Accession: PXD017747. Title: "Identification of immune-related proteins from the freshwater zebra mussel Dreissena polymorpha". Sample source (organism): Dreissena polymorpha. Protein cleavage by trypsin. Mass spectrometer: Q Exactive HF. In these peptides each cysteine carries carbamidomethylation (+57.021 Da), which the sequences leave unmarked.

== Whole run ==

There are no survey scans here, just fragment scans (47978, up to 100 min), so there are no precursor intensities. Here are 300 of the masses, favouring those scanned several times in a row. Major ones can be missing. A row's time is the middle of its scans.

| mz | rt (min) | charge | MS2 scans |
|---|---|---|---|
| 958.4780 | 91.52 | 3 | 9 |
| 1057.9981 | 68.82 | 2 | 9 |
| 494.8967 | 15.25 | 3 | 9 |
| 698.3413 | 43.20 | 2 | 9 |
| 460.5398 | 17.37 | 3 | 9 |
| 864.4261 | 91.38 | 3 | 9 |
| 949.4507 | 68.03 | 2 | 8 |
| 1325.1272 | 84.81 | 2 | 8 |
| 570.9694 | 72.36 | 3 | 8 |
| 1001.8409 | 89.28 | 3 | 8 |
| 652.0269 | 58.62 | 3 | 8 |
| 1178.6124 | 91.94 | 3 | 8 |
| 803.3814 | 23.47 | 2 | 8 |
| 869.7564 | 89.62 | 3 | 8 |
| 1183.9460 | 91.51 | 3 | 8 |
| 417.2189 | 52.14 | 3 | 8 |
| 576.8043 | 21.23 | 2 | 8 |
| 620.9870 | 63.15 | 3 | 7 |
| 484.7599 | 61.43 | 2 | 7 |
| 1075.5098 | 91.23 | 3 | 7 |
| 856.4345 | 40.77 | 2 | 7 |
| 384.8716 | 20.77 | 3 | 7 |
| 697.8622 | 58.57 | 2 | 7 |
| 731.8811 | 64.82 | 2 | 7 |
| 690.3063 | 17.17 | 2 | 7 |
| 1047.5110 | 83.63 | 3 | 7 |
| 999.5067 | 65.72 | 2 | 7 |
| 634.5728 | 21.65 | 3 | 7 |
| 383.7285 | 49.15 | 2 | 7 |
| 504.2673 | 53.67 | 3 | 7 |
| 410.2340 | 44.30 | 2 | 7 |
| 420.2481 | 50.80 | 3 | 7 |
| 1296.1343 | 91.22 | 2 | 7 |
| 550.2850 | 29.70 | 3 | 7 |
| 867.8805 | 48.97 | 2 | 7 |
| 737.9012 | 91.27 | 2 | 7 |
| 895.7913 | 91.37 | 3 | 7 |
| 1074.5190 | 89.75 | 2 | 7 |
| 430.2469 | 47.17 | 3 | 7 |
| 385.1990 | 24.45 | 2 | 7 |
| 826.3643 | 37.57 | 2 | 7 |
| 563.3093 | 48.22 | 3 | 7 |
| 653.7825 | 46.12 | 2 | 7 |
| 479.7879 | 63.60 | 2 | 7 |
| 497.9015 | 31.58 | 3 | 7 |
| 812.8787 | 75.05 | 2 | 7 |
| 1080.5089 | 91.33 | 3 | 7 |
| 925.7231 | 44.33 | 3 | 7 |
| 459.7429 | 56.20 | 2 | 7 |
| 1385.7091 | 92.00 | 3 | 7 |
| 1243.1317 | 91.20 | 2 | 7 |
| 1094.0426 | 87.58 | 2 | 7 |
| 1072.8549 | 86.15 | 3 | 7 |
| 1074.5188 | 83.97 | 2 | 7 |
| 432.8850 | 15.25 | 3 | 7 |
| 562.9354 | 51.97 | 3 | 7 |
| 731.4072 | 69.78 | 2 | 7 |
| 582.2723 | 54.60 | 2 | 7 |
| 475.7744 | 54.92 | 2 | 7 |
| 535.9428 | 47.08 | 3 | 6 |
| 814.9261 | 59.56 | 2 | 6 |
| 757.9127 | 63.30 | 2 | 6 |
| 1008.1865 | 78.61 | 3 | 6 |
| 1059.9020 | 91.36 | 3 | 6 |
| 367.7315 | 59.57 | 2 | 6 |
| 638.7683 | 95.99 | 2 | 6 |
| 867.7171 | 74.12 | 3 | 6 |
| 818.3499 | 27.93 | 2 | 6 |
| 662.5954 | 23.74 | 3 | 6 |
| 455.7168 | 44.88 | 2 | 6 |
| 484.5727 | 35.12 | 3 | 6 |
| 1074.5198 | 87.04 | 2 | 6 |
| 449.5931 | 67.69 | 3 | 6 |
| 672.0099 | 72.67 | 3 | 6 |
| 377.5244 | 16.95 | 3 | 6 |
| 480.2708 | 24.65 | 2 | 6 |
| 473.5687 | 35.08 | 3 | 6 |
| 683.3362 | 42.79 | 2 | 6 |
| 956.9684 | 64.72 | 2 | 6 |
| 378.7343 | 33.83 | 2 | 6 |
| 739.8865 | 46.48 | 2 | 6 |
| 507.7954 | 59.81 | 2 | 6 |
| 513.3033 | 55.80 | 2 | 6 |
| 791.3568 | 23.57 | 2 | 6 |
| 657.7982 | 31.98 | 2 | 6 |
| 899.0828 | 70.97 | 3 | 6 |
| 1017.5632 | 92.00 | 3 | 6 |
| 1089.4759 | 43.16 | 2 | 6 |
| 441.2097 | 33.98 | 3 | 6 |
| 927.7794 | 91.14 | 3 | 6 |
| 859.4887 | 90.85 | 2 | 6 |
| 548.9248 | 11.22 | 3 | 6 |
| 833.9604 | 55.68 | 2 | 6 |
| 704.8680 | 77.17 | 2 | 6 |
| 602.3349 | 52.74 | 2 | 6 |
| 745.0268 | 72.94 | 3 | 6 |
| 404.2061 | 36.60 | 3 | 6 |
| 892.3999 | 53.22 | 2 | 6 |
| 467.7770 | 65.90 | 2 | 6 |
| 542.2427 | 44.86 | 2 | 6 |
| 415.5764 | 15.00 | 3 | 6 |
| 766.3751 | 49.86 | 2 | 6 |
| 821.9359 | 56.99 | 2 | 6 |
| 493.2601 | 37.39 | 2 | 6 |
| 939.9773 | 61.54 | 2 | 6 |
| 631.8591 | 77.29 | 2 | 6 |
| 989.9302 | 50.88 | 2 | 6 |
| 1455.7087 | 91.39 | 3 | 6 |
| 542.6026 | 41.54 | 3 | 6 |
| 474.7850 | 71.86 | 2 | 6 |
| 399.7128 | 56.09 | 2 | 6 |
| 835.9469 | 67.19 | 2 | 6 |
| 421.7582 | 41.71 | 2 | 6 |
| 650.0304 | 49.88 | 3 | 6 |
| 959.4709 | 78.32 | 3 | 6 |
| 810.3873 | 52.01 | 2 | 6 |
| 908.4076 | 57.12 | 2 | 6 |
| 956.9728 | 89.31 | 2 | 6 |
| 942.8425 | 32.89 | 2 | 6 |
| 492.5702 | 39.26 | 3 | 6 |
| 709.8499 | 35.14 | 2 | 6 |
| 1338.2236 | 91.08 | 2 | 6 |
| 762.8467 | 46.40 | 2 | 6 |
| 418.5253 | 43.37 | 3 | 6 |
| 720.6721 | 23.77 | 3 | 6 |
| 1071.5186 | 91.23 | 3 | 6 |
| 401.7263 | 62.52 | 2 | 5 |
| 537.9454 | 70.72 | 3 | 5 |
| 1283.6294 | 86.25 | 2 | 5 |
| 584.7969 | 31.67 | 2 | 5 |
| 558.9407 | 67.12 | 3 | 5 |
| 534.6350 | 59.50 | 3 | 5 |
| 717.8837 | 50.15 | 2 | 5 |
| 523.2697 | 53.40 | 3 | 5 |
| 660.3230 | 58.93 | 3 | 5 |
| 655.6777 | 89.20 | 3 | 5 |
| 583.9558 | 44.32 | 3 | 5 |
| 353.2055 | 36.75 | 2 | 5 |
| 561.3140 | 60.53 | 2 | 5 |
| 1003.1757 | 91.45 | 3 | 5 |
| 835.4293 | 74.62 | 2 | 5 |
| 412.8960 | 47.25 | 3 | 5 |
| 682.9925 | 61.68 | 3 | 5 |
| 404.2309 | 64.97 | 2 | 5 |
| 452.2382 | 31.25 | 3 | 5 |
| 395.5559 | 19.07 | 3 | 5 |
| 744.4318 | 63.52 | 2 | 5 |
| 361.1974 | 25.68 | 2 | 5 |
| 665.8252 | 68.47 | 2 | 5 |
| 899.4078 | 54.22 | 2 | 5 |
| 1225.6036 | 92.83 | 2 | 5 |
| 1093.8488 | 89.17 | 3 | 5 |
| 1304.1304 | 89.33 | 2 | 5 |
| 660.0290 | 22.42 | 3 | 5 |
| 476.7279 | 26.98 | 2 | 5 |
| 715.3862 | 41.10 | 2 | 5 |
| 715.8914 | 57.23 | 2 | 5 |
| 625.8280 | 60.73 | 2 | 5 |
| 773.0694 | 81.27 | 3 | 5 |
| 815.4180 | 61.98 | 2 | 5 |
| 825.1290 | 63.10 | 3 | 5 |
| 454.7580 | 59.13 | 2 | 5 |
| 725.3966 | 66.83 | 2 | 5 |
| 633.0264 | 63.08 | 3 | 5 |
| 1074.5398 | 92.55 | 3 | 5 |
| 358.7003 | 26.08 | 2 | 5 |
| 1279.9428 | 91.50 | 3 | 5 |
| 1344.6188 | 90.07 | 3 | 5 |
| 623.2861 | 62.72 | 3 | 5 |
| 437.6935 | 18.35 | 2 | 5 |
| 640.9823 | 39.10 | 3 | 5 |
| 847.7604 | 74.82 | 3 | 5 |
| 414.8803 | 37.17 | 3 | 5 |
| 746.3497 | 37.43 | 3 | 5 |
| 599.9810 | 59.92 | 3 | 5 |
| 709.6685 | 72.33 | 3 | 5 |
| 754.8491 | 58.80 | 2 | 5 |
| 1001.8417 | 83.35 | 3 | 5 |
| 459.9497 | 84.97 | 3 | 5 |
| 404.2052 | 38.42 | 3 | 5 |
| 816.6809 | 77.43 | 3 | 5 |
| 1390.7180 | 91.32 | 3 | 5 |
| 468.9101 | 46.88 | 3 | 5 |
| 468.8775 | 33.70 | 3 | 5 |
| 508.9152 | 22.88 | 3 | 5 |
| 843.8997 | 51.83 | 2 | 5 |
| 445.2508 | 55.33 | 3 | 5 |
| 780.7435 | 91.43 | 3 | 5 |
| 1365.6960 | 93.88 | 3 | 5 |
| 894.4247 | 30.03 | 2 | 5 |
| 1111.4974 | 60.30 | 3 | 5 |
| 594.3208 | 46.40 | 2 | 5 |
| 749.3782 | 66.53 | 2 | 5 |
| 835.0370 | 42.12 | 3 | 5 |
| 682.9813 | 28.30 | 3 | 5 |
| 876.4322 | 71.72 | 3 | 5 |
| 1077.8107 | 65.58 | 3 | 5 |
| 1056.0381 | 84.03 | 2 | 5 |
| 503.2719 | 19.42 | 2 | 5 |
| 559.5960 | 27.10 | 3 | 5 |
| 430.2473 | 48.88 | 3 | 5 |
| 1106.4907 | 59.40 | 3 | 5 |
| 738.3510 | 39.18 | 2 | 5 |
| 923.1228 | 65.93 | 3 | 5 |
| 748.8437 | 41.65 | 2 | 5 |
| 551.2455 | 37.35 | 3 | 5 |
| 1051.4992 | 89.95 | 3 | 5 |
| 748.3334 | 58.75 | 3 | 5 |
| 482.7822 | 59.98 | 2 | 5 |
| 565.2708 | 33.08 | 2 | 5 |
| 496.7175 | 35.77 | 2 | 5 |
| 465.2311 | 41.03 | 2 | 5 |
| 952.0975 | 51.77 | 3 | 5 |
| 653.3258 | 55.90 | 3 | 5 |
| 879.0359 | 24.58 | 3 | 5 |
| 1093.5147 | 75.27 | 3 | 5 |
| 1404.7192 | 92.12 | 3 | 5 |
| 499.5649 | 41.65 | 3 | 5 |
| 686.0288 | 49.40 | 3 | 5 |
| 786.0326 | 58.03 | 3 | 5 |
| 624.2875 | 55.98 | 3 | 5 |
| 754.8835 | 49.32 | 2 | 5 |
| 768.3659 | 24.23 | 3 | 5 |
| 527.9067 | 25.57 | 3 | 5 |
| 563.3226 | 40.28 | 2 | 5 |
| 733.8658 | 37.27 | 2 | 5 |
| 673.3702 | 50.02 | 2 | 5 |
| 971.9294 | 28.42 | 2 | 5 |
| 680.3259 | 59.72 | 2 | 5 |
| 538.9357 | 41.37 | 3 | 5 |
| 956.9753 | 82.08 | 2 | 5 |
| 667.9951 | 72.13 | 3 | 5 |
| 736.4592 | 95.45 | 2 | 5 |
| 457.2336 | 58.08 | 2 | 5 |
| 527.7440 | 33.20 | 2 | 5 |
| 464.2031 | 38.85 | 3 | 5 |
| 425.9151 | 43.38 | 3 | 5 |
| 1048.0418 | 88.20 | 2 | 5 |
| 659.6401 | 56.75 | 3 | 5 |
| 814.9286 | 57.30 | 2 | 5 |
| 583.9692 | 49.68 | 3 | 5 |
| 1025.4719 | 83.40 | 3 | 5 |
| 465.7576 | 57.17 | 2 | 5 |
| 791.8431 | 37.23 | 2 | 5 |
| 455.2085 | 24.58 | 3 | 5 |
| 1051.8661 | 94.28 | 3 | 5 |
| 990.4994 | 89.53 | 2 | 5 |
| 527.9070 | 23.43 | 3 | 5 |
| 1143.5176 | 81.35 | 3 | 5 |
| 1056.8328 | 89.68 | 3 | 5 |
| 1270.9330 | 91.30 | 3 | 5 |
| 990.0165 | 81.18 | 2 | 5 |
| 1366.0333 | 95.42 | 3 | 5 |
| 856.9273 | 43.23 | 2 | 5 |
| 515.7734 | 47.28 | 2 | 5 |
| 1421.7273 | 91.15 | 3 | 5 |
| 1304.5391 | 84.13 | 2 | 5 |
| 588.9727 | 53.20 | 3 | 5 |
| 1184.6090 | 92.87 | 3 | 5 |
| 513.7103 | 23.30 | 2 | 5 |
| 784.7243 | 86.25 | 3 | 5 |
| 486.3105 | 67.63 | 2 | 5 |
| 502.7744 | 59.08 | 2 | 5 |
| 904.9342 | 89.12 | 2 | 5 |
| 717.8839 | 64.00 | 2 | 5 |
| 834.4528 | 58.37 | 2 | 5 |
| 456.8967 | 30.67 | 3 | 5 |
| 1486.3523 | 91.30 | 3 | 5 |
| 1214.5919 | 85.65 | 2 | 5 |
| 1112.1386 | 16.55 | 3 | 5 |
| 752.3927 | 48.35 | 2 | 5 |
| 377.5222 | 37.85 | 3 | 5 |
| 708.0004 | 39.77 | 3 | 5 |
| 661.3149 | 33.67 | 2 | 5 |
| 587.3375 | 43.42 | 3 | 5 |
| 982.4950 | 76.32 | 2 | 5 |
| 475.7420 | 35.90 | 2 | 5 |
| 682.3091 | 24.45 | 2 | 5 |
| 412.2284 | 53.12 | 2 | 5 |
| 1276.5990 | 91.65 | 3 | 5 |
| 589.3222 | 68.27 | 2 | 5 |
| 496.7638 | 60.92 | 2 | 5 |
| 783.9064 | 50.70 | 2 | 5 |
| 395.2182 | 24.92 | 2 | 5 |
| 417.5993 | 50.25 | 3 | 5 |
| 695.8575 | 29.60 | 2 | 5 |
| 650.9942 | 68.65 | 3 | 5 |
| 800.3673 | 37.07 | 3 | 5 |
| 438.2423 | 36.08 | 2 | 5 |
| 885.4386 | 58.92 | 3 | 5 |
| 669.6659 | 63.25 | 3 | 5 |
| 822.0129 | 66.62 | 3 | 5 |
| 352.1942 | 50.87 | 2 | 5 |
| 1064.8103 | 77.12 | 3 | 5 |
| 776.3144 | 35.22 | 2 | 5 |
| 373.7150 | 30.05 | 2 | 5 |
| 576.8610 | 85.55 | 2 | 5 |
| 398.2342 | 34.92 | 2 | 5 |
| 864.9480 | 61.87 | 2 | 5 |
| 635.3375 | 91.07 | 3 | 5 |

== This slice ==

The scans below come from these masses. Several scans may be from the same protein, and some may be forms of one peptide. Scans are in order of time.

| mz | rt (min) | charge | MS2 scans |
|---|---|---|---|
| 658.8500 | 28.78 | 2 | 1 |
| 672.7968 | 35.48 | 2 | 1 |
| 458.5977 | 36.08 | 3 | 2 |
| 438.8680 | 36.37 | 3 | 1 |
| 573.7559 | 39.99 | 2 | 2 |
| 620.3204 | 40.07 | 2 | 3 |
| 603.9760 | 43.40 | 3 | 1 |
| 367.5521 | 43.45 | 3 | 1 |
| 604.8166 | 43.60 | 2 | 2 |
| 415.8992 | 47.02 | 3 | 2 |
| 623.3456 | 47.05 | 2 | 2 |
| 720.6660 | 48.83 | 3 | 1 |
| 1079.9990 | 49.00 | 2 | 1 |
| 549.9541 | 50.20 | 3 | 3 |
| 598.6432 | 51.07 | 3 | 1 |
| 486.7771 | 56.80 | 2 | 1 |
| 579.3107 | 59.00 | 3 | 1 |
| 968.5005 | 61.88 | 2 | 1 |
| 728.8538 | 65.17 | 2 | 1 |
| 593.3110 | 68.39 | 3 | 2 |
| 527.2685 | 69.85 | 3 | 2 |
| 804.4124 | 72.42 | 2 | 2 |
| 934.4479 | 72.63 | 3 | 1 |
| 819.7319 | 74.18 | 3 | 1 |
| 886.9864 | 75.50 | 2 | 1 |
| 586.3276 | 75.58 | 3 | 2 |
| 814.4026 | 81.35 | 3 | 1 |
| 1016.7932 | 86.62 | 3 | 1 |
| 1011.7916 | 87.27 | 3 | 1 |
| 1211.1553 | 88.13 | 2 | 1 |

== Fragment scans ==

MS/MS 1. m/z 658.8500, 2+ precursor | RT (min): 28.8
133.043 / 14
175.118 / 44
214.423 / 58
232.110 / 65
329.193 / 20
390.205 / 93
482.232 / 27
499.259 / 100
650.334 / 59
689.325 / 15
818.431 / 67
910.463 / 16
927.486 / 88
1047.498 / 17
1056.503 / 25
Suggested sequence: RINDITVDQSR
Probability: 90%
Protein: C-type lectin domain-containing protein (DPMN_100969, A0A9D4R7X0)
Matched peaks: 175.12 [y1], 390.21 [y3], 818.43 [y7], 1047.50 [y9], 499.26 [b4], 927.49 [b8], 482.23 [b4-NH3], 910.46 [b8-NH3], 650.33 [prec-NH3^2+]

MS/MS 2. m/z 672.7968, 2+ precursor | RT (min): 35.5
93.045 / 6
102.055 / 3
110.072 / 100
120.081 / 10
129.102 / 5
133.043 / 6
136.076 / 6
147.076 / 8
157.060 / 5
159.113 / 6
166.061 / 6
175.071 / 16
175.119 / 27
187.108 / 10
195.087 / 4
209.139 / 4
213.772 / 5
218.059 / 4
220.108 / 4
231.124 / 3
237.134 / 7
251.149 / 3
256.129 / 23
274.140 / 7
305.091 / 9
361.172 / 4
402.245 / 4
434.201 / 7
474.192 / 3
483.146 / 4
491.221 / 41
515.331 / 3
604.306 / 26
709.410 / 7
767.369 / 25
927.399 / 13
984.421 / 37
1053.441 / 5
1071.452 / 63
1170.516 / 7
Suggested sequence: SSVSGCYLGGSDR
Probability: 99%
Protein: C-type lectin domain-containing protein (DPMN_100969, A0A9D4R7X0)
Matched peaks: 175.12 [y1], 434.20 [y4], 491.22 [y5], 604.31 [y6], 767.37 [y7], 927.40 [y8], 984.42 [y9], 1071.45 [y10], 1170.52 [y11], 175.07 [b2], 274.14 [b3], 361.17 [b4], 474.19 [y5-NH3], 1053.44 [y10-H2O], 157.06 [b2-H2O], 256.13 [b3-H2O], 147.08 [a2], 159.11 [int. SV-CO], 187.11 [int. SV], 218.06 [int. GC], 305.09 [int. SGC], 133.04 [immonium C(cam)], 136.08 [immonium Y]

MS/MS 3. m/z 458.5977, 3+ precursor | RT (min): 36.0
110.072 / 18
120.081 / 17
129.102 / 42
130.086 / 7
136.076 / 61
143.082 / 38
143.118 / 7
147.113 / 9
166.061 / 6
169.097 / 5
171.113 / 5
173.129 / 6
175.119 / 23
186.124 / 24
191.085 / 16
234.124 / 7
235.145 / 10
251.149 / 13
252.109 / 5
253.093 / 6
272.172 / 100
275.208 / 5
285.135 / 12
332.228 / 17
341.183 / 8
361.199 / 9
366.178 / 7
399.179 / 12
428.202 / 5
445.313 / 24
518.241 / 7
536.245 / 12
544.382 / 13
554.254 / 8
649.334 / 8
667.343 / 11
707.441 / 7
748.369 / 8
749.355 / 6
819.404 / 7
Suggested sequence: LHDTSIYVLGKK
Probability: 99%
Protein: C-type lectin domain-containing protein (DPMN_100969, A0A9D4R7X0)
Matched peaks: 147.11 [y1], 275.21 [y2], 332.23 [y3], 445.31 [y4], 544.38 [y5], 707.44 [y6], 251.15 [b2], 366.18 [b3], 554.25 [b5], 667.34 [b6], 129.10 [y1-H2O], 130.09 [y1-NH3], 536.25 [b5-H2O], 649.33 [b6-H2O], 110.07 [immonium H], 136.08 [immonium Y]

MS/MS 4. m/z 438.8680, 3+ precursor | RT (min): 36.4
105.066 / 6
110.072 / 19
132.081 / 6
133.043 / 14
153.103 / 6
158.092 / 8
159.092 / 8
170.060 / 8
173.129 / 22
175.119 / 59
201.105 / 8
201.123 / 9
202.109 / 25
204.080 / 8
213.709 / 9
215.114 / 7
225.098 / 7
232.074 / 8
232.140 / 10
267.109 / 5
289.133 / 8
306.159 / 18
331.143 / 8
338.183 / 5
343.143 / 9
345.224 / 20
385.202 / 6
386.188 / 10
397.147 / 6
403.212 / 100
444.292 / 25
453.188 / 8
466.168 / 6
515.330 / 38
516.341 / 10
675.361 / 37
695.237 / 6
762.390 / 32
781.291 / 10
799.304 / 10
Suggested sequence: WEHSGDSIPMR
Probability: 99%
Protein: C-type lectin domain-containing protein (DPMN_100969, A0A9D4R7X0)
Matched peaks: 175.12 [y1], 306.16 [y2], 403.21 [y3], 202.11 [y3^2+], 453.19 [b3], 799.30 [b7], 158.09 [y1-NH3], 289.13 [y2-NH3], 385.20 [y3-H2O], 386.19 [y3-NH3], 781.29 [b7-H2O], 225.10 [int. HS], 267.11 [int. EH], 397.15 [int. HSGD], 110.07 [immonium H], 159.09 [immonium W]
Probably co-isolated: LSCAVIGR (2+, m/z 438.24): 201.12 [b2], 232.14 [y2], 345.22 [y3], 444.29 [y4], 515.33 [y5], 675.36 [y6], 762.39 [y7]

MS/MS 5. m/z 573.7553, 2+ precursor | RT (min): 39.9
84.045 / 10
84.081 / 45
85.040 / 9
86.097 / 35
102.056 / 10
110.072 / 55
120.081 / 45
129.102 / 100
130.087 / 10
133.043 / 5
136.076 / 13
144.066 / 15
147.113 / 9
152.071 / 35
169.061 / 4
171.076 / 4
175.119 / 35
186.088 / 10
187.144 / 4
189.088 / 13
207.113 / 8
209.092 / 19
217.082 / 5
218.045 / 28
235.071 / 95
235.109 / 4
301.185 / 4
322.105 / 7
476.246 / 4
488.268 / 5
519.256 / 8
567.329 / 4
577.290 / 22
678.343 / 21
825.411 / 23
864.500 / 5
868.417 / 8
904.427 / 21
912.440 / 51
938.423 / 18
Suggested sequence: not identified

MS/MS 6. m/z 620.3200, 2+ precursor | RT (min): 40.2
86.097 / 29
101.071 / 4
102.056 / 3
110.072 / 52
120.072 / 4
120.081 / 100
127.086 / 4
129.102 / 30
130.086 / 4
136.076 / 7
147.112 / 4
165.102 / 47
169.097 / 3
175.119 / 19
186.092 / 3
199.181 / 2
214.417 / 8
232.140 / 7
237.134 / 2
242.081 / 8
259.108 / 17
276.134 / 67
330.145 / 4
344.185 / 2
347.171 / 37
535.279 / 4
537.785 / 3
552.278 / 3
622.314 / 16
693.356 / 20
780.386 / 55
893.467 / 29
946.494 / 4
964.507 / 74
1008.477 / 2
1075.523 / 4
Suggested sequence: FQALSASSSSVR
Probability: 99%
Protein: C-type lectin domain-containing protein (DPMN_100969, A0A9D4R7X0)
Matched peaks: 175.12 [y1], 535.28 [y5], 622.31 [y6], 693.36 [y7], 780.39 [y8], 893.47 [y9], 964.51 [y10], 276.13 [b2], 347.17 [b3], 946.49 [y10-H2O], 537.79 [y11-H2O^2+], 259.11 [b2-NH3], 330.15 [b3-NH3], 86.10 [immonium L/I], 101.07 [immonium Q], 120.08 [immonium F]

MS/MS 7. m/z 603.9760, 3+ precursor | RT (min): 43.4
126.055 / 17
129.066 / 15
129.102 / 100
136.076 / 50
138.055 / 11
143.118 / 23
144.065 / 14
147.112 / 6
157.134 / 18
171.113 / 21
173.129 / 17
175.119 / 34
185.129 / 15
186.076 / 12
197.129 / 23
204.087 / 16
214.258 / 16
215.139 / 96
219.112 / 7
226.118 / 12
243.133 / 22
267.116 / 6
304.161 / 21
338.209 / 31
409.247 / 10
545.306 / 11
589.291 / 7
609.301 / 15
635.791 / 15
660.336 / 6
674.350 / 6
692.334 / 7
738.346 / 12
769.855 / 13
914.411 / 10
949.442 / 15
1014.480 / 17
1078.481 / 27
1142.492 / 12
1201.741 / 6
Suggested sequence: EILAIKEQM(ox)ESVM(ox)TR
Probability: 99%
Protein: C-type lectin domain-containing protein (DPMN_100969, A0A9D4R7X0)
Matched peaks: 175.12 [y1], 609.30 [y5], 738.35 [y6], 635.79 [y10^2+], 692.33 [y11^2+], 243.13 [b2], 545.31 [y5-CH4SO], 674.35 [y6-CH4SO], 949.44 [y8-CH4SO], 1078.48 [y9-CH4SO], 660.34 [y11-CH4SO^2+], 338.21 [b3-H2O], 409.25 [b4-H2O], 215.14 [a2]

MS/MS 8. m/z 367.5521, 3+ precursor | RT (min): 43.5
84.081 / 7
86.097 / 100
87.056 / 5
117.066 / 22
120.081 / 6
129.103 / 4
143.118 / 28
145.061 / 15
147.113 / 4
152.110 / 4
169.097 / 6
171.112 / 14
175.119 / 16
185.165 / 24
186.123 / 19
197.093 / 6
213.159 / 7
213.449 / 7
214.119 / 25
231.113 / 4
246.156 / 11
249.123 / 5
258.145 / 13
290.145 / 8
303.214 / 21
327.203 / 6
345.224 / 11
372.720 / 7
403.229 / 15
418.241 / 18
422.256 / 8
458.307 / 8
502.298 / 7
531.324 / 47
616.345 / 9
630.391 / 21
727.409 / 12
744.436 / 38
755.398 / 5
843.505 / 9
Suggested sequence: SGLVNVLDRK
Probability: 99%
Protein: C-type lectin domain-containing protein (DPMN_100969, A0A9D4R7X0)
Matched peaks: 147.11 [y1], 303.21 [y2], 152.11 [y2^2+], 418.24 [y3], 531.32 [y4], 630.39 [y5], 744.44 [y6], 372.72 [y6^2+], 843.51 [y7], 422.26 [y7^2+], 145.06 [b2], 258.15 [b3], 129.10 [y1-H2O], 727.41 [y6-NH3], 117.07 [a2], 143.12 [int. GL-CO], 171.11 [int. GL], 185.17 [int. LV-CO], 186.12 [int. VN-CO], 213.16 [int. LV], 214.12 [int. VN], 327.20 [int. LVN], 84.08 [immonium K-NH3], 86.10 [immonium L/I], 87.06 [immonium N]

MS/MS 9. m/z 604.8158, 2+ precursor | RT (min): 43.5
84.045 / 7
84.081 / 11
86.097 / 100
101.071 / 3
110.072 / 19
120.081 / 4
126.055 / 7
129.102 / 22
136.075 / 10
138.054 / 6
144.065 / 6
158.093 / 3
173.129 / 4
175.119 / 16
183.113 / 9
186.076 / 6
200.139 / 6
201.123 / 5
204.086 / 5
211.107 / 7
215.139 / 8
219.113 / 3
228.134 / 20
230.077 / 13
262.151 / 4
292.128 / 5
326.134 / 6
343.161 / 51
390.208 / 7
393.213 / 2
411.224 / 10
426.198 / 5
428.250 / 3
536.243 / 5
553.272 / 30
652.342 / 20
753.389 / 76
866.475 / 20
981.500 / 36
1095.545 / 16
Suggested sequence: INDITVYQSR
Probability: 99%
Protein: C-type lectin domain-containing protein (DPMN_100969, A0A9D4R7X0)
Matched peaks: 175.12 [y1], 262.15 [y2], 390.21 [y3], 553.27 [y4], 652.34 [y5], 753.39 [y6], 866.48 [y7], 981.50 [y8], 1095.55 [y9], 228.13 [b2], 343.16 [b3], 158.09 [y1-NH3], 536.24 [y4-NH3], 211.11 [b2-NH3], 326.13 [b3-NH3], 200.14 [a2], 173.13 [int. TV-CO], 183.11 [int. TV-H2O], 201.12 [int. TV], 215.14 [int. IT], 230.08 [int. ND], 292.13 [int. YQ], 84.05 [immonium Q-NH3], 86.10 [immonium L/I], 101.07 [immonium Q], 136.08 [immonium Y]

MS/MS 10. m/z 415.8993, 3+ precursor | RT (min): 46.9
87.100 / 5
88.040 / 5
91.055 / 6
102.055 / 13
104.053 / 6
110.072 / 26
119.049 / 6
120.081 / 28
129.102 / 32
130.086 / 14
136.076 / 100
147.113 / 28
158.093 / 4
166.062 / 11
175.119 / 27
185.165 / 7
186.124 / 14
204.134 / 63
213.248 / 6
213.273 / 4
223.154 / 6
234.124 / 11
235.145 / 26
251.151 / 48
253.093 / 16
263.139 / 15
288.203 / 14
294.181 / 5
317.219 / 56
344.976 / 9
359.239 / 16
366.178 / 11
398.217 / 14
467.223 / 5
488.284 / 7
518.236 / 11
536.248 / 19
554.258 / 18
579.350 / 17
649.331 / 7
Compared with scan 3, the neutral mass is about 128.10 Da lighter. Shared peaks include scan 3's b2, b3, b5 and y1. Moved by the same mass: that scan's y3 to 204.13 (y2 here), y4 to 317.22 (y3 here), y6 to 579.35 (y5 here).
Suggested sequence: LHDTSIYVLGK
Probability: 99%
Protein: C-type lectin domain-containing protein (DPMN_100969, A0A9D4R7X0)
Matched peaks: 147.11 [y1], 204.13 [y2], 317.22 [y3], 579.35 [y5], 251.15 [b2], 366.18 [b3], 467.22 [b4], 554.26 [b5], 129.10 [y1-H2O], 130.09 [y1-NH3], 186.12 [y2-H2O], 536.25 [b5-H2O], 649.33 [b6-H2O], 223.15 [a2], 235.15 [int. YV-CO], 253.09 [int. HD], 263.14 [int. YV], 88.04 [immonium D], 110.07 [immonium H], 136.08 [immonium Y]

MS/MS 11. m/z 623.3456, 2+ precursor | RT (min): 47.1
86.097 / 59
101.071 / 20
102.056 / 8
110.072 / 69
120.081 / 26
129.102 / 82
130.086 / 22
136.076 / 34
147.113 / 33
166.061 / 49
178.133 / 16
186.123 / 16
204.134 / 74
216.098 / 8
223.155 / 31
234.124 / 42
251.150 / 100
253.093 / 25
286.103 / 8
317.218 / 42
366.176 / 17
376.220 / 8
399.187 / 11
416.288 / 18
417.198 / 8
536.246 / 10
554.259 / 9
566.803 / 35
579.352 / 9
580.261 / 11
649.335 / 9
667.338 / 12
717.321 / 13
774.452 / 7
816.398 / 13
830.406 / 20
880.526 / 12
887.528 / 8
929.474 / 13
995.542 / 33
Same neutral mass as scan 10, in a different charge state and at about the same time. Shared peaks include that scan's b2, b3, b5, y1, y2, y3 and y5.
Suggested sequence: LHDTSIYVLGK
Probability: 99%
Protein: C-type lectin domain-containing protein (DPMN_100969, A0A9D4R7X0)
Matched peaks: 147.11 [y1], 204.13 [y2], 317.22 [y3], 416.29 [y4], 579.35 [y5], 995.54 [y9], 566.80 [y10^2+], 251.15 [b2], 366.18 [b3], 554.26 [b5], 667.34 [b6], 830.41 [b7], 929.47 [b8], 129.10 [y1-H2O], 130.09 [y1-NH3], 186.12 [y2-H2O], 536.25 [b5-H2O], 649.34 [b6-H2O], 223.16 [a2], 253.09 [int. HD], 417.20 [int. DTSI], 86.10 [immonium L/I], 110.07 [immonium H], 136.08 [immonium Y]

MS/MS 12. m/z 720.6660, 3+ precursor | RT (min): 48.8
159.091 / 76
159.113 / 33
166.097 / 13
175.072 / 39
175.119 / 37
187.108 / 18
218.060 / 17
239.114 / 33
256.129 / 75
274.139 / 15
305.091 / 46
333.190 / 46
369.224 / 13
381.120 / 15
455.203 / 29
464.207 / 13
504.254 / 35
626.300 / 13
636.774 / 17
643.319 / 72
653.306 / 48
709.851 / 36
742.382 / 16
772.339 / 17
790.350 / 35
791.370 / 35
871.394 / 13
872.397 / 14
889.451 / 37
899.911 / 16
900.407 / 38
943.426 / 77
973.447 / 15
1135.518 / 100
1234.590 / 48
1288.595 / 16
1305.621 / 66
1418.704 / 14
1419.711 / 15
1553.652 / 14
Suggested sequence: SSVSGCYLGGSDRVTEGNWK at M+1
Probability: 90%
Protein: C-type lectin domain-containing protein (DPMN_100969, A0A9D4R7X0)
Matched peaks: 333.19 [y2], 504.25 [y4], 1305.62 [y12], 653.31 [y12^2+], 1418.70 [y13], 709.85 [y13^2+], 871.39 [y15^2+], 899.91 [y16^2+], 943.43 [y17^2+], 175.07 [b2], 274.14 [b3], 1288.60 [y12-NH3], 256.13 [b3-H2O], 159.11 [int. SV-CO], 187.11 [int. SV], 218.06 [int. GC], 305.09 [int. SGC], 381.12 [int. GCY], 159.09 [immonium W], 900.41 [y16^2+ isotope], 1419.71 [y13 isotope]

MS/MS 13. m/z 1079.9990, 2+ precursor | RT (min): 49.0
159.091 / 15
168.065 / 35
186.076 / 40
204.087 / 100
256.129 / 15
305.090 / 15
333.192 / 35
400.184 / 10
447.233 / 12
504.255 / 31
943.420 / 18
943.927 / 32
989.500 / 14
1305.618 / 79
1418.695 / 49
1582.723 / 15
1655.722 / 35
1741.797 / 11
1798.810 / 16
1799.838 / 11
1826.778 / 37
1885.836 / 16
Relative to scan 2, the neutral mass is about 814.40 Da heavier. Moved by the same mass: scan 2's y5 to 1305.62 (y12 here), y6 to 1418.70 (y13 here), y8 to 1741.80 (y15 here), y9 to 1798.81 (y16 here), y10 to 1885.84 (y17 here).
Suggested sequence: SSVSGCYLGGSDRVTEGNWK
Probability: 90%
Protein: C-type lectin domain-containing protein (DPMN_100969, A0A9D4R7X0)
Matched peaks: 333.19 [y2], 447.23 [y3], 504.26 [y4], 989.50 [y8], 1305.62 [y12], 1418.70 [y13], 1741.80 [y15], 1798.81 [y16], 1885.84 [y17], 943.42 [y17^2+], 1655.72 [b16], 1826.78 [b18], 256.13 [b3-H2O], 400.18 [b5-H2O], 305.09 [int. SGC], 159.09 [immonium W], 943.93 [y17^2+ isotope]

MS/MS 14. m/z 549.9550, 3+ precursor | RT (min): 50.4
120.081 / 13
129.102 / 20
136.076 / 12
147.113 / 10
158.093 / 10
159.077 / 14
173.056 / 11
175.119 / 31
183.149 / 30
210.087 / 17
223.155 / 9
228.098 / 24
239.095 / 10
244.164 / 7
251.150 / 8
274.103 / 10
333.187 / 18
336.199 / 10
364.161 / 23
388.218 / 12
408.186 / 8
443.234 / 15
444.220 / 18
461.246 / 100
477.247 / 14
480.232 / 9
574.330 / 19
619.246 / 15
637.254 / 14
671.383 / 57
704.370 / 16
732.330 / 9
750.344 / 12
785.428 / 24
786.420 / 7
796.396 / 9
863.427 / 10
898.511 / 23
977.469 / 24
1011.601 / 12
Suggested sequence: DGTPEHIINPIQSAR
Probability: 99%
Protein: Uncharacterized protein (DPMN_006628, A0A9D4MVT4)
Matched peaks: 175.12 [y1], 333.19 [y3], 461.25 [y4], 574.33 [y5], 671.38 [y6], 336.20 [y6^2+], 785.43 [y7], 898.51 [y8], 1011.60 [y9], 173.06 [b2], 274.10 [b3], 637.25 [b6], 750.34 [b7], 863.43 [b8], 977.47 [b9], 158.09 [y1-NH3], 443.23 [y4-H2O], 444.22 [y4-NH3], 619.25 [b6-H2O], 732.33 [b7-H2O], 480.23 [b9-H2O^2+], 159.08 [int. GT], 223.16 [int. HI-CO], 251.15 [int. HI], 364.16 [int. PEH], 477.25 [int. PEHI], 704.37 [int. PEHIIN]

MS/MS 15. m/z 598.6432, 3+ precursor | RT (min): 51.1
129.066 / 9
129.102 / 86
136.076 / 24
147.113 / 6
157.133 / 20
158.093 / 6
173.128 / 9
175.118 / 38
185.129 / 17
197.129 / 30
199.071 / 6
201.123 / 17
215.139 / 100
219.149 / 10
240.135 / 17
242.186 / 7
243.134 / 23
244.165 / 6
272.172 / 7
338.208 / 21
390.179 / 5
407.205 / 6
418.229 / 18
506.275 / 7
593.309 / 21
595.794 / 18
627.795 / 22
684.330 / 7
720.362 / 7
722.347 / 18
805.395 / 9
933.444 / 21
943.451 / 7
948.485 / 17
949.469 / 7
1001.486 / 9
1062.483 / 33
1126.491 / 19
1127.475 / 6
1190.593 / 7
Compared with scan 7, the neutral mass is about 16.00 Da lighter. Shared peaks include scan 7's b2 and y1. Moved by the same mass, divided by the ion's charge: scan 7's y5 to 593.31, y6 to 722.35, y10^2+ to 627.80, y11^2+ to 684.33.
Suggested sequence: EILAIKEQM(ox)ESVMTR
Probability: 99%
Protein: C-type lectin domain-containing protein (DPMN_100969, A0A9D4R7X0)
Matched peaks: 175.12 [y1], 407.21 [y3], 506.28 [y4], 593.31 [y5], 722.35 [y6], 1126.49 [y9], 627.80 [y10^2+], 684.33 [y11^2+], 243.13 [b2], 158.09 [y1-NH3], 390.18 [y3-NH3], 933.44 [y8-CH4SO], 1062.48 [y9-CH4SO], 595.79 [y10-CH4SO^2+], 338.21 [b3-H2O], 215.14 [a2], 157.13 [int. LA-CO], 185.13 [int. LA], 242.19 [int. IK]

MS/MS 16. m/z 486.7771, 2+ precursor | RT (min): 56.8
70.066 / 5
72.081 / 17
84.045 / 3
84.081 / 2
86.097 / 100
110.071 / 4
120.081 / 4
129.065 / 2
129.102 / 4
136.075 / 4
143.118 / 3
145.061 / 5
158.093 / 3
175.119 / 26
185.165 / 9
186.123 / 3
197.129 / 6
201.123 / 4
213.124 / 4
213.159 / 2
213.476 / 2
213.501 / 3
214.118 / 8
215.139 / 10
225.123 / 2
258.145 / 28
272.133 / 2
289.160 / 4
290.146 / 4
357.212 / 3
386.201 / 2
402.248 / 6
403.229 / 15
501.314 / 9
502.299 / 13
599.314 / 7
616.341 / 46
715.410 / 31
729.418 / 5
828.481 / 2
Against scan 8, this peptide measures about 128.09 Da lighter. The peaks in common include that scan's b2 and b3. Shifted by that mass: that scan's y2 to 175.12 (y1 here), y3 to 290.15 (y2 here), y4 to 403.23 (y3 here), y5 to 502.30 (y4 here), y6 to 616.34 (y5 here).
Suggested sequence: SGLVNVLDR
Probability: 99%
Protein: C-type lectin domain-containing protein (DPMN_100969, A0A9D4R7X0)
Matched peaks: 175.12 [y1], 290.15 [y2], 403.23 [y3], 502.30 [y4], 616.34 [y5], 715.41 [y6], 145.06 [b2], 258.15 [b3], 357.21 [b4], 158.09 [y1-NH3], 272.13 [y2-H2O], 386.20 [y3-NH3], 599.31 [y5-NH3], 185.17 [int. LV-CO], 186.12 [int. VN-CO], 213.16 [int. LV], 214.12 [int. VN], 72.08 [immonium V], 86.10 [immonium L/I]

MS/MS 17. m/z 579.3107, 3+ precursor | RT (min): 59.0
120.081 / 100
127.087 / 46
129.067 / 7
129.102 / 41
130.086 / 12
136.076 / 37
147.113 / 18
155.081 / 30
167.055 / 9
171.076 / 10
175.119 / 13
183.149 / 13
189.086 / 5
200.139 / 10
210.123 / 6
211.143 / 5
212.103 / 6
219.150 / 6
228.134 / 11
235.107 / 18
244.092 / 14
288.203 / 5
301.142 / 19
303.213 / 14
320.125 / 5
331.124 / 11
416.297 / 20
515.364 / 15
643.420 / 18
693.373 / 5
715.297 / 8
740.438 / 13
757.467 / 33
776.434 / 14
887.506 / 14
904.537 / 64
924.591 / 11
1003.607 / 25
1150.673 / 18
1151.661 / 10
Suggested sequence: GPTSDQFVFNQVIRK
Probability: 99%
Protein: C-type lectin domain-containing protein (DPMN_100969, A0A9D4R7X0)
Matched peaks: 147.11 [y1], 303.21 [y2], 416.30 [y3], 515.36 [y4], 643.42 [y5], 757.47 [y6], 904.54 [y7], 1003.61 [y8], 1150.67 [y9], 155.08 [b2], 129.10 [y1-H2O], 130.09 [y1-NH3], 200.14 [y3-NH3^2+], 740.44 [y6-NH3], 887.51 [y7-NH3], 715.30 [b7-H2O], 127.09 [a2], 228.13 [a3], 171.08 [int. TS-H2O], 189.09 [int. TS], 244.09 [int. DQ], 331.12 [int. SDQ], 120.08 [immonium F]

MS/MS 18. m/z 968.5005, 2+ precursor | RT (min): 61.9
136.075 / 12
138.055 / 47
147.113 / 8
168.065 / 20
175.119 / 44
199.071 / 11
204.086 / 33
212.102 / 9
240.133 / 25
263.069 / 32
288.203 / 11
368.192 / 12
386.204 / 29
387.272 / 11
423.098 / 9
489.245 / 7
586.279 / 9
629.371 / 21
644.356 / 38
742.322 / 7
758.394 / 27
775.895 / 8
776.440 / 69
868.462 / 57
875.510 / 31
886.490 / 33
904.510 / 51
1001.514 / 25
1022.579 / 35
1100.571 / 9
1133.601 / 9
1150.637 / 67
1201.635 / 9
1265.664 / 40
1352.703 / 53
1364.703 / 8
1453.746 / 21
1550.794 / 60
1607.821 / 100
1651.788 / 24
Suggested sequence: AEKGPTSDQFVFNQVIR
Probability: 99%
Protein: C-type lectin domain-containing protein (DPMN_100969, A0A9D4R7X0)
Matched peaks: 175.12 [y1], 288.20 [y2], 387.27 [y3], 629.37 [y5], 776.44 [y6], 875.51 [y7], 1022.58 [y8], 1150.64 [y9], 1265.66 [y10], 1352.70 [y11], 1453.75 [y12], 1550.79 [y13], 775.90 [y13^2+], 1607.82 [y14], 868.46 [y15^2+], 386.20 [b4], 1133.60 [y9-NH3], 368.19 [b4-H2O], 489.25 [int. VFNQ]
Probably co-isolated: M(ox)DCSPNMYHVASEYTVDKNPVWSR (3+, m/z 968.09): 263.07 [b2], 423.10 [b3], 644.36 [y5], 758.39 [y6], 886.49 [y7], 1001.51 [y8], 1201.64 [y10], 1364.70 [y11]

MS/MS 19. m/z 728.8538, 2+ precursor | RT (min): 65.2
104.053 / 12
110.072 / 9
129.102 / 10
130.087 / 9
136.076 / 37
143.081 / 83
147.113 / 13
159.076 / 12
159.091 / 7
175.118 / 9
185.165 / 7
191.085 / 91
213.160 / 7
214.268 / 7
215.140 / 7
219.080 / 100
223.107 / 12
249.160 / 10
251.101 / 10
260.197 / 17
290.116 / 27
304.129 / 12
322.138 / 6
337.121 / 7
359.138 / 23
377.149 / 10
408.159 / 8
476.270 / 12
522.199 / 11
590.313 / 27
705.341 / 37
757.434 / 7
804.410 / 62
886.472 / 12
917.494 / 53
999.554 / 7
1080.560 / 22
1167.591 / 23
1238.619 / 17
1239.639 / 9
Suggested sequence: SMASYIVDNSELK
Probability: 99%
Protein: C-type lectin domain-containing protein (DPMN_100969, A0A9D4R7X0)
Matched peaks: 147.11 [y1], 260.20 [y2], 476.27 [y4], 590.31 [y5], 705.34 [y6], 804.41 [y7], 917.49 [y8], 1080.56 [y9], 1167.59 [y10], 1238.62 [y11], 219.08 [b2], 290.12 [b3], 377.15 [b4], 129.10 [y1-H2O], 130.09 [y1-NH3], 359.14 [b4-H2O], 522.20 [b5-H2O], 191.09 [a2], 159.08 [int. AS], 185.17 [int. IV-CO], 213.16 [int. IV], 223.11 [int. SY-CO], 251.10 [int. SY], 304.13 [int. ASY-H2O], 322.14 [int. ASY], 104.05 [immonium M], 136.08 [immonium Y]

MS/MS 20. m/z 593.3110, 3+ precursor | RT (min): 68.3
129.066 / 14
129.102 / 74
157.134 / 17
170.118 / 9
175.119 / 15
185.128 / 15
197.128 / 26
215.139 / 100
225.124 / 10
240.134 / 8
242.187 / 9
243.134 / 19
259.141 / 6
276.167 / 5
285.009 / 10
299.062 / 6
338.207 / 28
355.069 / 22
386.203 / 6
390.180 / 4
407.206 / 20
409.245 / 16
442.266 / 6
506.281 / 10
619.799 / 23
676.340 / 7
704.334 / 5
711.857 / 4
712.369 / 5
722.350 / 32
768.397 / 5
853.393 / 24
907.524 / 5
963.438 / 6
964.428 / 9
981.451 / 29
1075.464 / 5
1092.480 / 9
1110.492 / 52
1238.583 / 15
Compared with scan 15, this peptide measures about 16.00 Da lighter. Shared peaks include that scan's b2, y1, y3, y4 and y6. Shifted by that mass, divided by the ion's charge: scan 15's y9 to 1110.49, y10^2+ to 619.80, y11^2+ to 676.34.
Suggested sequence: EILAIKEQMESVMTR
Probability: 99%
Protein: C-type lectin domain-containing protein (DPMN_100969, A0A9D4R7X0)
Matched peaks: 175.12 [y1], 276.17 [y2], 407.21 [y3], 506.28 [y4], 722.35 [y6], 853.39 [y7], 981.45 [y8], 1110.49 [y9], 1238.58 [y10], 619.80 [y10^2+], 676.34 [y11^2+], 711.86 [y12^2+], 768.40 [y13^2+], 243.13 [b2], 259.14 [y2-NH3], 390.18 [y3-NH3], 704.33 [y6-H2O], 963.44 [y8-H2O], 964.43 [y8-NH3], 1092.48 [y9-H2O], 225.12 [b2-H2O], 338.21 [b3-H2O], 409.25 [b4-H2O], 907.52 [b8-H2O], 215.14 [a2], 157.13 [int. LA-CO], 185.13 [int. LA], 242.19 [int. IK], 386.20 [int. KEQ], 442.27 [int. AIKE]

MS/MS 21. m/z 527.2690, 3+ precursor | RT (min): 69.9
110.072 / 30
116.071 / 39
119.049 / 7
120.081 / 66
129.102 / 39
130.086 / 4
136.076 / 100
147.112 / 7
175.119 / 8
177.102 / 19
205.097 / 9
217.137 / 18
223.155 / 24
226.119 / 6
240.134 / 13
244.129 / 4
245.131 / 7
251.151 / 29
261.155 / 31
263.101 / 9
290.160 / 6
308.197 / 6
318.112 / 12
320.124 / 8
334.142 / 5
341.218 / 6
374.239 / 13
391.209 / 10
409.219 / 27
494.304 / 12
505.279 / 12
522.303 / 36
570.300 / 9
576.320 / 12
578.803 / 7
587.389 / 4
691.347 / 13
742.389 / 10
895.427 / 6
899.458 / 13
Suggested sequence: HISALYGFDAMINK
Probability: 99%
Protein: C-type lectin domain-containing protein (DPMN_100969, A0A9D4R7X0)
Matched peaks: 147.11 [y1], 261.16 [y2], 374.24 [y3], 505.28 [y4], 576.32 [y5], 691.35 [y6], 895.43 [y8], 251.15 [b2], 409.22 [b4], 522.30 [b5], 742.39 [b7], 129.10 [y1-H2O], 130.09 [y1-NH3], 244.13 [y2-NH3], 391.21 [b4-H2O], 223.16 [a2], 494.30 [a5], 177.10 [int. GF-CO], 205.10 [int. GF], 217.14 [int. MI-CO], 245.13 [int. MI], 263.10 [int. FD], 318.11 [int. DAM], 320.12 [int. GFD], 334.14 [int. FDA], 110.07 [immonium H], 120.08 [immonium F], 136.08 [immonium Y]

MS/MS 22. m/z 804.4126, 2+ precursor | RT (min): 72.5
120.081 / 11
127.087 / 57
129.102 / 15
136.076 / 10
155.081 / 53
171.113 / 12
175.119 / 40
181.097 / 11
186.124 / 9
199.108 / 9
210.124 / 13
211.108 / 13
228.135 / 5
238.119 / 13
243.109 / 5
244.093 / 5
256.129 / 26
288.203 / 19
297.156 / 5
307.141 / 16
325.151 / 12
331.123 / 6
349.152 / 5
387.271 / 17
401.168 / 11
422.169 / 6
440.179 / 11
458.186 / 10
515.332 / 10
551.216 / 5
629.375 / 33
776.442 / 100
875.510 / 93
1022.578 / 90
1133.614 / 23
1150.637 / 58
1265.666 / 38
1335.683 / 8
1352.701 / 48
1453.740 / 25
Against scan 17, this peptide measures about 128.10 Da lighter. Shared peaks include scan 17's b2. Moved by the same mass: scan 17's y2 to 175.12 (y1 here), y3 to 288.20 (y2 here), y4 to 387.27 (y3 here), y5 to 515.33 (y4 here), y6 to 629.38 (y5 here).
Suggested sequence: GPTSDQFVFNQVIR
Probability: 99%
Protein: C-type lectin domain-containing protein (DPMN_100969, A0A9D4R7X0)
Matched peaks: 175.12 [y1], 288.20 [y2], 387.27 [y3], 515.33 [y4], 629.38 [y5], 776.44 [y6], 875.51 [y7], 1022.58 [y8], 1150.64 [y9], 1265.67 [y10], 1352.70 [y11], 1453.74 [y12], 155.08 [b2], 256.13 [b3], 458.19 [b5], 1133.61 [y9-NH3], 238.12 [b3-H2O], 325.15 [b4-H2O], 440.18 [b5-H2O], 127.09 [a2], 228.14 [a3], 171.11 [int. PT-CO], 181.10 [int. PT-H2O], 199.11 [int. PT], 243.11 [int. NQ], 244.09 [int. DQ], 331.12 [int. SDQ], 401.17 [int. PTSD], 120.08 [immonium F]

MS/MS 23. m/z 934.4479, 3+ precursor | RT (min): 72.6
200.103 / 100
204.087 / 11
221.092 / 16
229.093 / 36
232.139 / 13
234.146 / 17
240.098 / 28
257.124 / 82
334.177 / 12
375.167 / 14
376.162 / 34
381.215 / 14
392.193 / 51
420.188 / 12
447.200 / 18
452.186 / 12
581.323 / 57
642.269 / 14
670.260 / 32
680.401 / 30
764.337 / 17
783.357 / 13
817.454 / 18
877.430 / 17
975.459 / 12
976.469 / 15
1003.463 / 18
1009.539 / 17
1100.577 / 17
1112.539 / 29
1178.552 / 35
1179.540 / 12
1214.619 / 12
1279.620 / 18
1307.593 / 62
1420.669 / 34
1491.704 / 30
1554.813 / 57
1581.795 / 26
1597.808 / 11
Suggested sequence: no peptide assigned

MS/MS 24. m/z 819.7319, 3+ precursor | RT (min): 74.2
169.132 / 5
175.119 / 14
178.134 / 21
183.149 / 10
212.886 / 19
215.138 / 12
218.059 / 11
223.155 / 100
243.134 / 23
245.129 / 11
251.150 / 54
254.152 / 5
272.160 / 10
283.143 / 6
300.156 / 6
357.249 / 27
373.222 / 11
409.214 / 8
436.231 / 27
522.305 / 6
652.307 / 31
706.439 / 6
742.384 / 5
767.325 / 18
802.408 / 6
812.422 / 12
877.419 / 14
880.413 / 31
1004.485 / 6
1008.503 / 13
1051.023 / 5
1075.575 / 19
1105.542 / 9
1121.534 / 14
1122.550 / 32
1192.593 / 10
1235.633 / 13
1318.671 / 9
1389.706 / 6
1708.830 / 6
Against scan 21, the neutral mass is about 877.39 Da heavier. Shared peaks include that scan's b2, b4, b5 and b7.
Suggested sequence: HISALYGFDAM(ox)INKLDTDFNR
Probability: 99%
Protein: C-type lectin domain-containing protein (DPMN_100969, A0A9D4R7X0)
Matched peaks: 175.12 [y1], 436.23 [y3], 652.31 [y5], 767.33 [y6], 880.41 [y7], 1008.50 [y8], 1122.55 [y9], 1235.63 [y10], 251.15 [b2], 409.21 [b4], 522.31 [b5], 742.38 [b7], 1004.49 [b9], 1105.54 [y9-NH3], 1318.67 [y11-CH4SO], 1389.71 [y12-CH4SO], 1708.83 [y15-CH4SO], 223.16 [a2], 254.15 [int. ISA-H2O], 272.16 [int. ISA]

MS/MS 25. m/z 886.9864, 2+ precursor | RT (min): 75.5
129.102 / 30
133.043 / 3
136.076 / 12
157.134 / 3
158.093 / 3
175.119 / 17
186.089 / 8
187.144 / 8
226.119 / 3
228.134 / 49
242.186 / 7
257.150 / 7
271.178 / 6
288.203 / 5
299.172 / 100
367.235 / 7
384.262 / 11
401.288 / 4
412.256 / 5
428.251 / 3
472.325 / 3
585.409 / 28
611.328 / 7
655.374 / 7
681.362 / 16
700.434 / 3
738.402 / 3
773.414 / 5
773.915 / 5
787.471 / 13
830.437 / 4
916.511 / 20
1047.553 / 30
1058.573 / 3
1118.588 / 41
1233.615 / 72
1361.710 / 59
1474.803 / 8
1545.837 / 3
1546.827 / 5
Suggested sequence: INAIKDGM(ox)EAEIALLR
Probability: 99%
Protein: C-type lectin domain-containing protein (DPMN_100969, A0A9D4R7X0)
Matched peaks: 175.12 [y1], 288.20 [y2], 401.29 [y3], 472.33 [y4], 585.41 [y5], 1118.59 [y10], 1233.62 [y11], 1361.71 [y12], 681.36 [y12^2+], 1474.80 [y13], 1545.84 [y14], 773.41 [y14^2+], 830.44 [y15^2+], 228.13 [b2], 299.17 [b3], 412.26 [b4], 655.37 [b6], 158.09 [y1-NH3], 384.26 [y3-NH3], 271.18 [a3], 186.09 [int. NA], 242.19 [int. IK], 428.25 [int. AIKD], 773.92 [y14^2+ isotope], 1546.83 [y14 isotope]

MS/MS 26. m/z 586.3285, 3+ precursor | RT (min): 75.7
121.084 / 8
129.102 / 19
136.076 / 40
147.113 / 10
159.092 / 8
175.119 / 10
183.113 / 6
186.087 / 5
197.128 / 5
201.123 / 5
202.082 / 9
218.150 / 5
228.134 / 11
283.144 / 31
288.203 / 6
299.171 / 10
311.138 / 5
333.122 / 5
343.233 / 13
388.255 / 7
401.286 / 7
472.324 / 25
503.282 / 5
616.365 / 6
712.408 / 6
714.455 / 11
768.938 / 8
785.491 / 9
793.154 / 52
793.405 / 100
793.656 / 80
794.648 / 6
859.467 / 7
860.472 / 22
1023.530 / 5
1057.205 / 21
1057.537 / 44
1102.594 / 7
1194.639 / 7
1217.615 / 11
Relative to scan 25, this peptide measures about 15.99 Da lighter. Recurring here: scan 25's b2, b3, y1, y2, y3 and y4. Shifted by that mass: that scan's y10 to 1102.59, y11 to 1217.62.
Suggested sequence: INAIKDGMEAEIALLR
Probability: 99%
Protein: C-type lectin domain-containing protein (DPMN_100969, A0A9D4R7X0)
Matched peaks: 175.12 [y1], 288.20 [y2], 401.29 [y3], 472.32 [y4], 714.46 [y6], 785.49 [y7], 1102.59 [y10], 1217.62 [y11], 228.13 [b2], 299.17 [b3], 712.41 [b7]
Probably co-isolated: FYGWIDGIAK (2+, m/z 585.30): 147.11 [y1], 218.15 [y2], 311.14 [b2], 388.26 [y4], 503.28 [y5], 616.37 [y6], 859.47 [y8]

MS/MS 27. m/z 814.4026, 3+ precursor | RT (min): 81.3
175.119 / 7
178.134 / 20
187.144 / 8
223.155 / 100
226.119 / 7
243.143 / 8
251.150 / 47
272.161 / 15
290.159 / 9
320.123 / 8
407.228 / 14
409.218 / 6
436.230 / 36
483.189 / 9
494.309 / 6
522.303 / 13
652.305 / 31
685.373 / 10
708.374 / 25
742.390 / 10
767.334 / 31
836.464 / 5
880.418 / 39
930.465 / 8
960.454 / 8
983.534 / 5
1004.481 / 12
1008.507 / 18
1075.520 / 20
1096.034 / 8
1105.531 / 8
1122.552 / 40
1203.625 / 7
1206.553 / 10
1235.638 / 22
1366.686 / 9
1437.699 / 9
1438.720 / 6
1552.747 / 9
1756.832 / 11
Compared with scan 24, the neutral mass is about 15.99 Da lighter. Recurring here: that scan's y1, y3, y5, y6, y7, y8, y9 and y10.
Suggested sequence: HISALYGFDAMINKLDTDFNR
Probability: 99%
Protein: C-type lectin domain-containing protein (DPMN_100969, A0A9D4R7X0)
Matched peaks: 175.12 [y1], 436.23 [y3], 652.31 [y5], 767.33 [y6], 880.42 [y7], 1008.51 [y8], 1122.55 [y9], 1235.64 [y10], 1366.69 [y11], 1437.70 [y12], 1552.75 [y13], 1756.83 [y15], 960.45 [y16^2+], 1096.03 [y19^2+], 251.15 [b2], 409.22 [b4], 522.30 [b5], 685.37 [b6], 742.39 [b7], 1004.48 [b9], 1075.52 [b10], 1206.55 [b11], 1105.53 [y9-NH3], 223.16 [a2], 494.31 [a5], 243.14 [int. NK], 272.16 [int. ISA], 320.12 [int. GFD], 483.19 [int. YGFD]

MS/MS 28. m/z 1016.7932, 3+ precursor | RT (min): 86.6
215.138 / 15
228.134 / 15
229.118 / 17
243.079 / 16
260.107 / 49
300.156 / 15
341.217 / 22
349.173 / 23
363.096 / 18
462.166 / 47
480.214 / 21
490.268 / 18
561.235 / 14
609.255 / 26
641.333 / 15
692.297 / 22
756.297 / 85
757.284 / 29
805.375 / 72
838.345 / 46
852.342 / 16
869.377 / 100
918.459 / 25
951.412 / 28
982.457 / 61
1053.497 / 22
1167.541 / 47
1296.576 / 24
Suggested sequence: VCSDVGGYLVEINSEEENAIIM(ox)EMSDK at M+1
Probability: 98%
Protein: C-type lectin domain-containing protein (DPMN_100969, A0A9D4R7X0)
Matched peaks: 349.17 [y3], 480.21 [y4], 609.26 [y5], 756.30 [y6], 869.38 [y7], 982.46 [y8], 1053.50 [y9], 1167.54 [y10], 1296.58 [y11], 260.11 [b2], 462.17 [b4], 561.24 [b5], 838.35 [b8], 692.30 [y6-CH4SO], 805.38 [y7-CH4SO], 852.34 [y7-NH3], 918.46 [y8-CH4SO], 228.13 [int. IN], 229.12 [int. VE], 363.10 [int. CSD]

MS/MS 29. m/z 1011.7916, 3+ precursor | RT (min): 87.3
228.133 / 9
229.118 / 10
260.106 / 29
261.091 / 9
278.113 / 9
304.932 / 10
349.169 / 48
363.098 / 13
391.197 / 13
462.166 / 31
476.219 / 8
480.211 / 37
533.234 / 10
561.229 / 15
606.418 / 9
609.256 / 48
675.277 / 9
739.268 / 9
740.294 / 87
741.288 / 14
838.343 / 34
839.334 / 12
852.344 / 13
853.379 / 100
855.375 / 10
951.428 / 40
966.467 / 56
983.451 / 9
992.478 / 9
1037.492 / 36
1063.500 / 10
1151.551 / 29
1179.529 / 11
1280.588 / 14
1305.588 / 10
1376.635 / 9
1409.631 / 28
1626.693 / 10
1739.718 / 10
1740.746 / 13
Suggested sequence: VCSDVGGYLVEINSEEENAIIMEMSDK at M+2
Probability: 65%
Next best: VCSDVGGYLVEIN(deam)SEEENAIIMEMSDK at M+1, probability 35%
A deamidated peptide is hard to tell from a heavier isotope of the unmodified one.
Protein: C-type lectin domain-containing protein (DPMN_100969, A0A9D4R7X0)
Matched peaks for the leading candidate: 349.17 [y3], 480.21 [y4], 609.26 [y5], 740.29 [y6], 853.38 [y7], 966.47 [y8], 1037.49 [y9], 1151.55 [y10], 1280.59 [y11], 1409.63 [y12], 1739.72 [y15], 260.11 [b2], 462.17 [b4], 561.23 [b5], 675.28 [b7], 838.34 [b8], 951.43 [b9], 1179.53 [b11], 228.13 [int. IN], 229.12 [int. VE], 261.09 [int. ME], 278.11 [int. GGY], 363.10 [int. CSD], 391.20 [int. GGYL]

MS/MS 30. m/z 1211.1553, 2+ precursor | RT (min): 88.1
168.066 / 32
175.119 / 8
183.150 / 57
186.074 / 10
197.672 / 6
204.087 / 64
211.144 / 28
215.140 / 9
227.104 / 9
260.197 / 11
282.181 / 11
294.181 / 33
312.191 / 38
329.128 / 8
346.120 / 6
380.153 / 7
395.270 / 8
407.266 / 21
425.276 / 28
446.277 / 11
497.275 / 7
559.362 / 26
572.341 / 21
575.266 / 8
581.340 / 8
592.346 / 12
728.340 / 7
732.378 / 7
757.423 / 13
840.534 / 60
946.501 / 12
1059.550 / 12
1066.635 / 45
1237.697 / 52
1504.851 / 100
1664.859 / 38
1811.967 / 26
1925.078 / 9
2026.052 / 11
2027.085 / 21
Suggested sequence: not identified

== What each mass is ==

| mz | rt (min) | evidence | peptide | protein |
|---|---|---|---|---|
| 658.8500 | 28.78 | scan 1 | RINDITVDQSR | C-type lectin domain-containing protein (A0A9D4R7X0) |
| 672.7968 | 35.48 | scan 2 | SSVSGCYLGGSDR | C-type lectin domain-containing protein (A0A9D4R7X0) |
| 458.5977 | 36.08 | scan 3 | LHDTSIYVLGKK | C-type lectin domain-containing protein (A0A9D4R7X0) |
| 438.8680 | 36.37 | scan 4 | WEHSGDSIPMR | C-type lectin domain-containing protein (A0A9D4R7X0) |
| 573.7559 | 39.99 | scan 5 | not assigned | - |
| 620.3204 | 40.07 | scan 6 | FQALSASSSSVR | C-type lectin domain-containing protein (A0A9D4R7X0) |
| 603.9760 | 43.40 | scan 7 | EILAIKEQM(ox)ESVM(ox)TR | C-type lectin domain-containing protein (A0A9D4R7X0) |
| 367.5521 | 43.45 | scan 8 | SGLVNVLDRK | C-type lectin domain-containing protein (A0A9D4R7X0) |
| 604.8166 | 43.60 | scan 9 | INDITVYQSR | C-type lectin domain-containing protein (A0A9D4R7X0) |
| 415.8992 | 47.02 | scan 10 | LHDTSIYVLGK | C-type lectin domain-containing protein (A0A9D4R7X0) |
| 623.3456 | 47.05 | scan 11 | LHDTSIYVLGK | C-type lectin domain-containing protein (A0A9D4R7X0) |
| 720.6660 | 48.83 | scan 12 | SSVSGCYLGGSDRVTEGNWK at M+1 | C-type lectin domain-containing protein (A0A9D4R7X0) |
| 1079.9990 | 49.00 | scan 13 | SSVSGCYLGGSDRVTEGNWK | C-type lectin domain-containing protein (A0A9D4R7X0) |
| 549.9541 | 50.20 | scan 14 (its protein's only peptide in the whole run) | DGTPEHIINPIQSAR | Uncharacterized protein (A0A9D4MVT4) (rests on one peptide) |
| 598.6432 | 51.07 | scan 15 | EILAIKEQM(ox)ESVMTR | C-type lectin domain-containing protein (A0A9D4R7X0) |
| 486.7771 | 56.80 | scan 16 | SGLVNVLDR | C-type lectin domain-containing protein (A0A9D4R7X0) |
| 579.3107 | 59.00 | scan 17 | GPTSDQFVFNQVIRK | C-type lectin domain-containing protein (A0A9D4R7X0) |
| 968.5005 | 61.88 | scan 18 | AEKGPTSDQFVFNQVIR | C-type lectin domain-containing protein (A0A9D4R7X0) |
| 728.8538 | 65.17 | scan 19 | SMASYIVDNSELK | C-type lectin domain-containing protein (A0A9D4R7X0) |
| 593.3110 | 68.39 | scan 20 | EILAIKEQMESVMTR | C-type lectin domain-containing protein (A0A9D4R7X0) |
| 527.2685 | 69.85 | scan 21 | HISALYGFDAMINK | C-type lectin domain-containing protein (A0A9D4R7X0) |
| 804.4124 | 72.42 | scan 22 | GPTSDQFVFNQVIR | C-type lectin domain-containing protein (A0A9D4R7X0) |
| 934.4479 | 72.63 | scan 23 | not assigned | - |
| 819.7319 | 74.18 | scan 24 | HISALYGFDAM(ox)INKLDTDFNR | C-type lectin domain-containing protein (A0A9D4R7X0) |
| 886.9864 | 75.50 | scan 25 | INAIKDGM(ox)EAEIALLR | C-type lectin domain-containing protein (A0A9D4R7X0) |
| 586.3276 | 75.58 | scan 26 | INAIKDGMEAEIALLR | C-type lectin domain-containing protein (A0A9D4R7X0) |
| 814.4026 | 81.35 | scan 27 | HISALYGFDAMINKLDTDFNR | C-type lectin domain-containing protein (A0A9D4R7X0) |
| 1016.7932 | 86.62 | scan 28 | VCSDVGGYLVEINSEEENAIIM(ox)EMSDK at M+1 | C-type lectin domain-containing protein (A0A9D4R7X0) |
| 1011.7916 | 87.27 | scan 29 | VCSDVGGYLVEINSEEENAIIMEMSDK at M+2 (uncertain) | C-type lectin domain-containing protein (A0A9D4R7X0) |
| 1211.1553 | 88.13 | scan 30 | not assigned | - |

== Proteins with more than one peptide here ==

- Scans 1, 2, 3, 4, 6, 7, 8, 9, 10, 11, 12, 13, 15, 16, 17, 18, 19, 20, 21, 22, 24, 25, 26, 27, 28 and 29: 19 peptides of C-type lectin domain-containing protein (DPMN_100969, A0A9D4R7X0). These scans cover residues 20-45, 80-97, 147-172, 207-216, 265-277, 325-345, 377-400 and 410-467 of its 525 residues.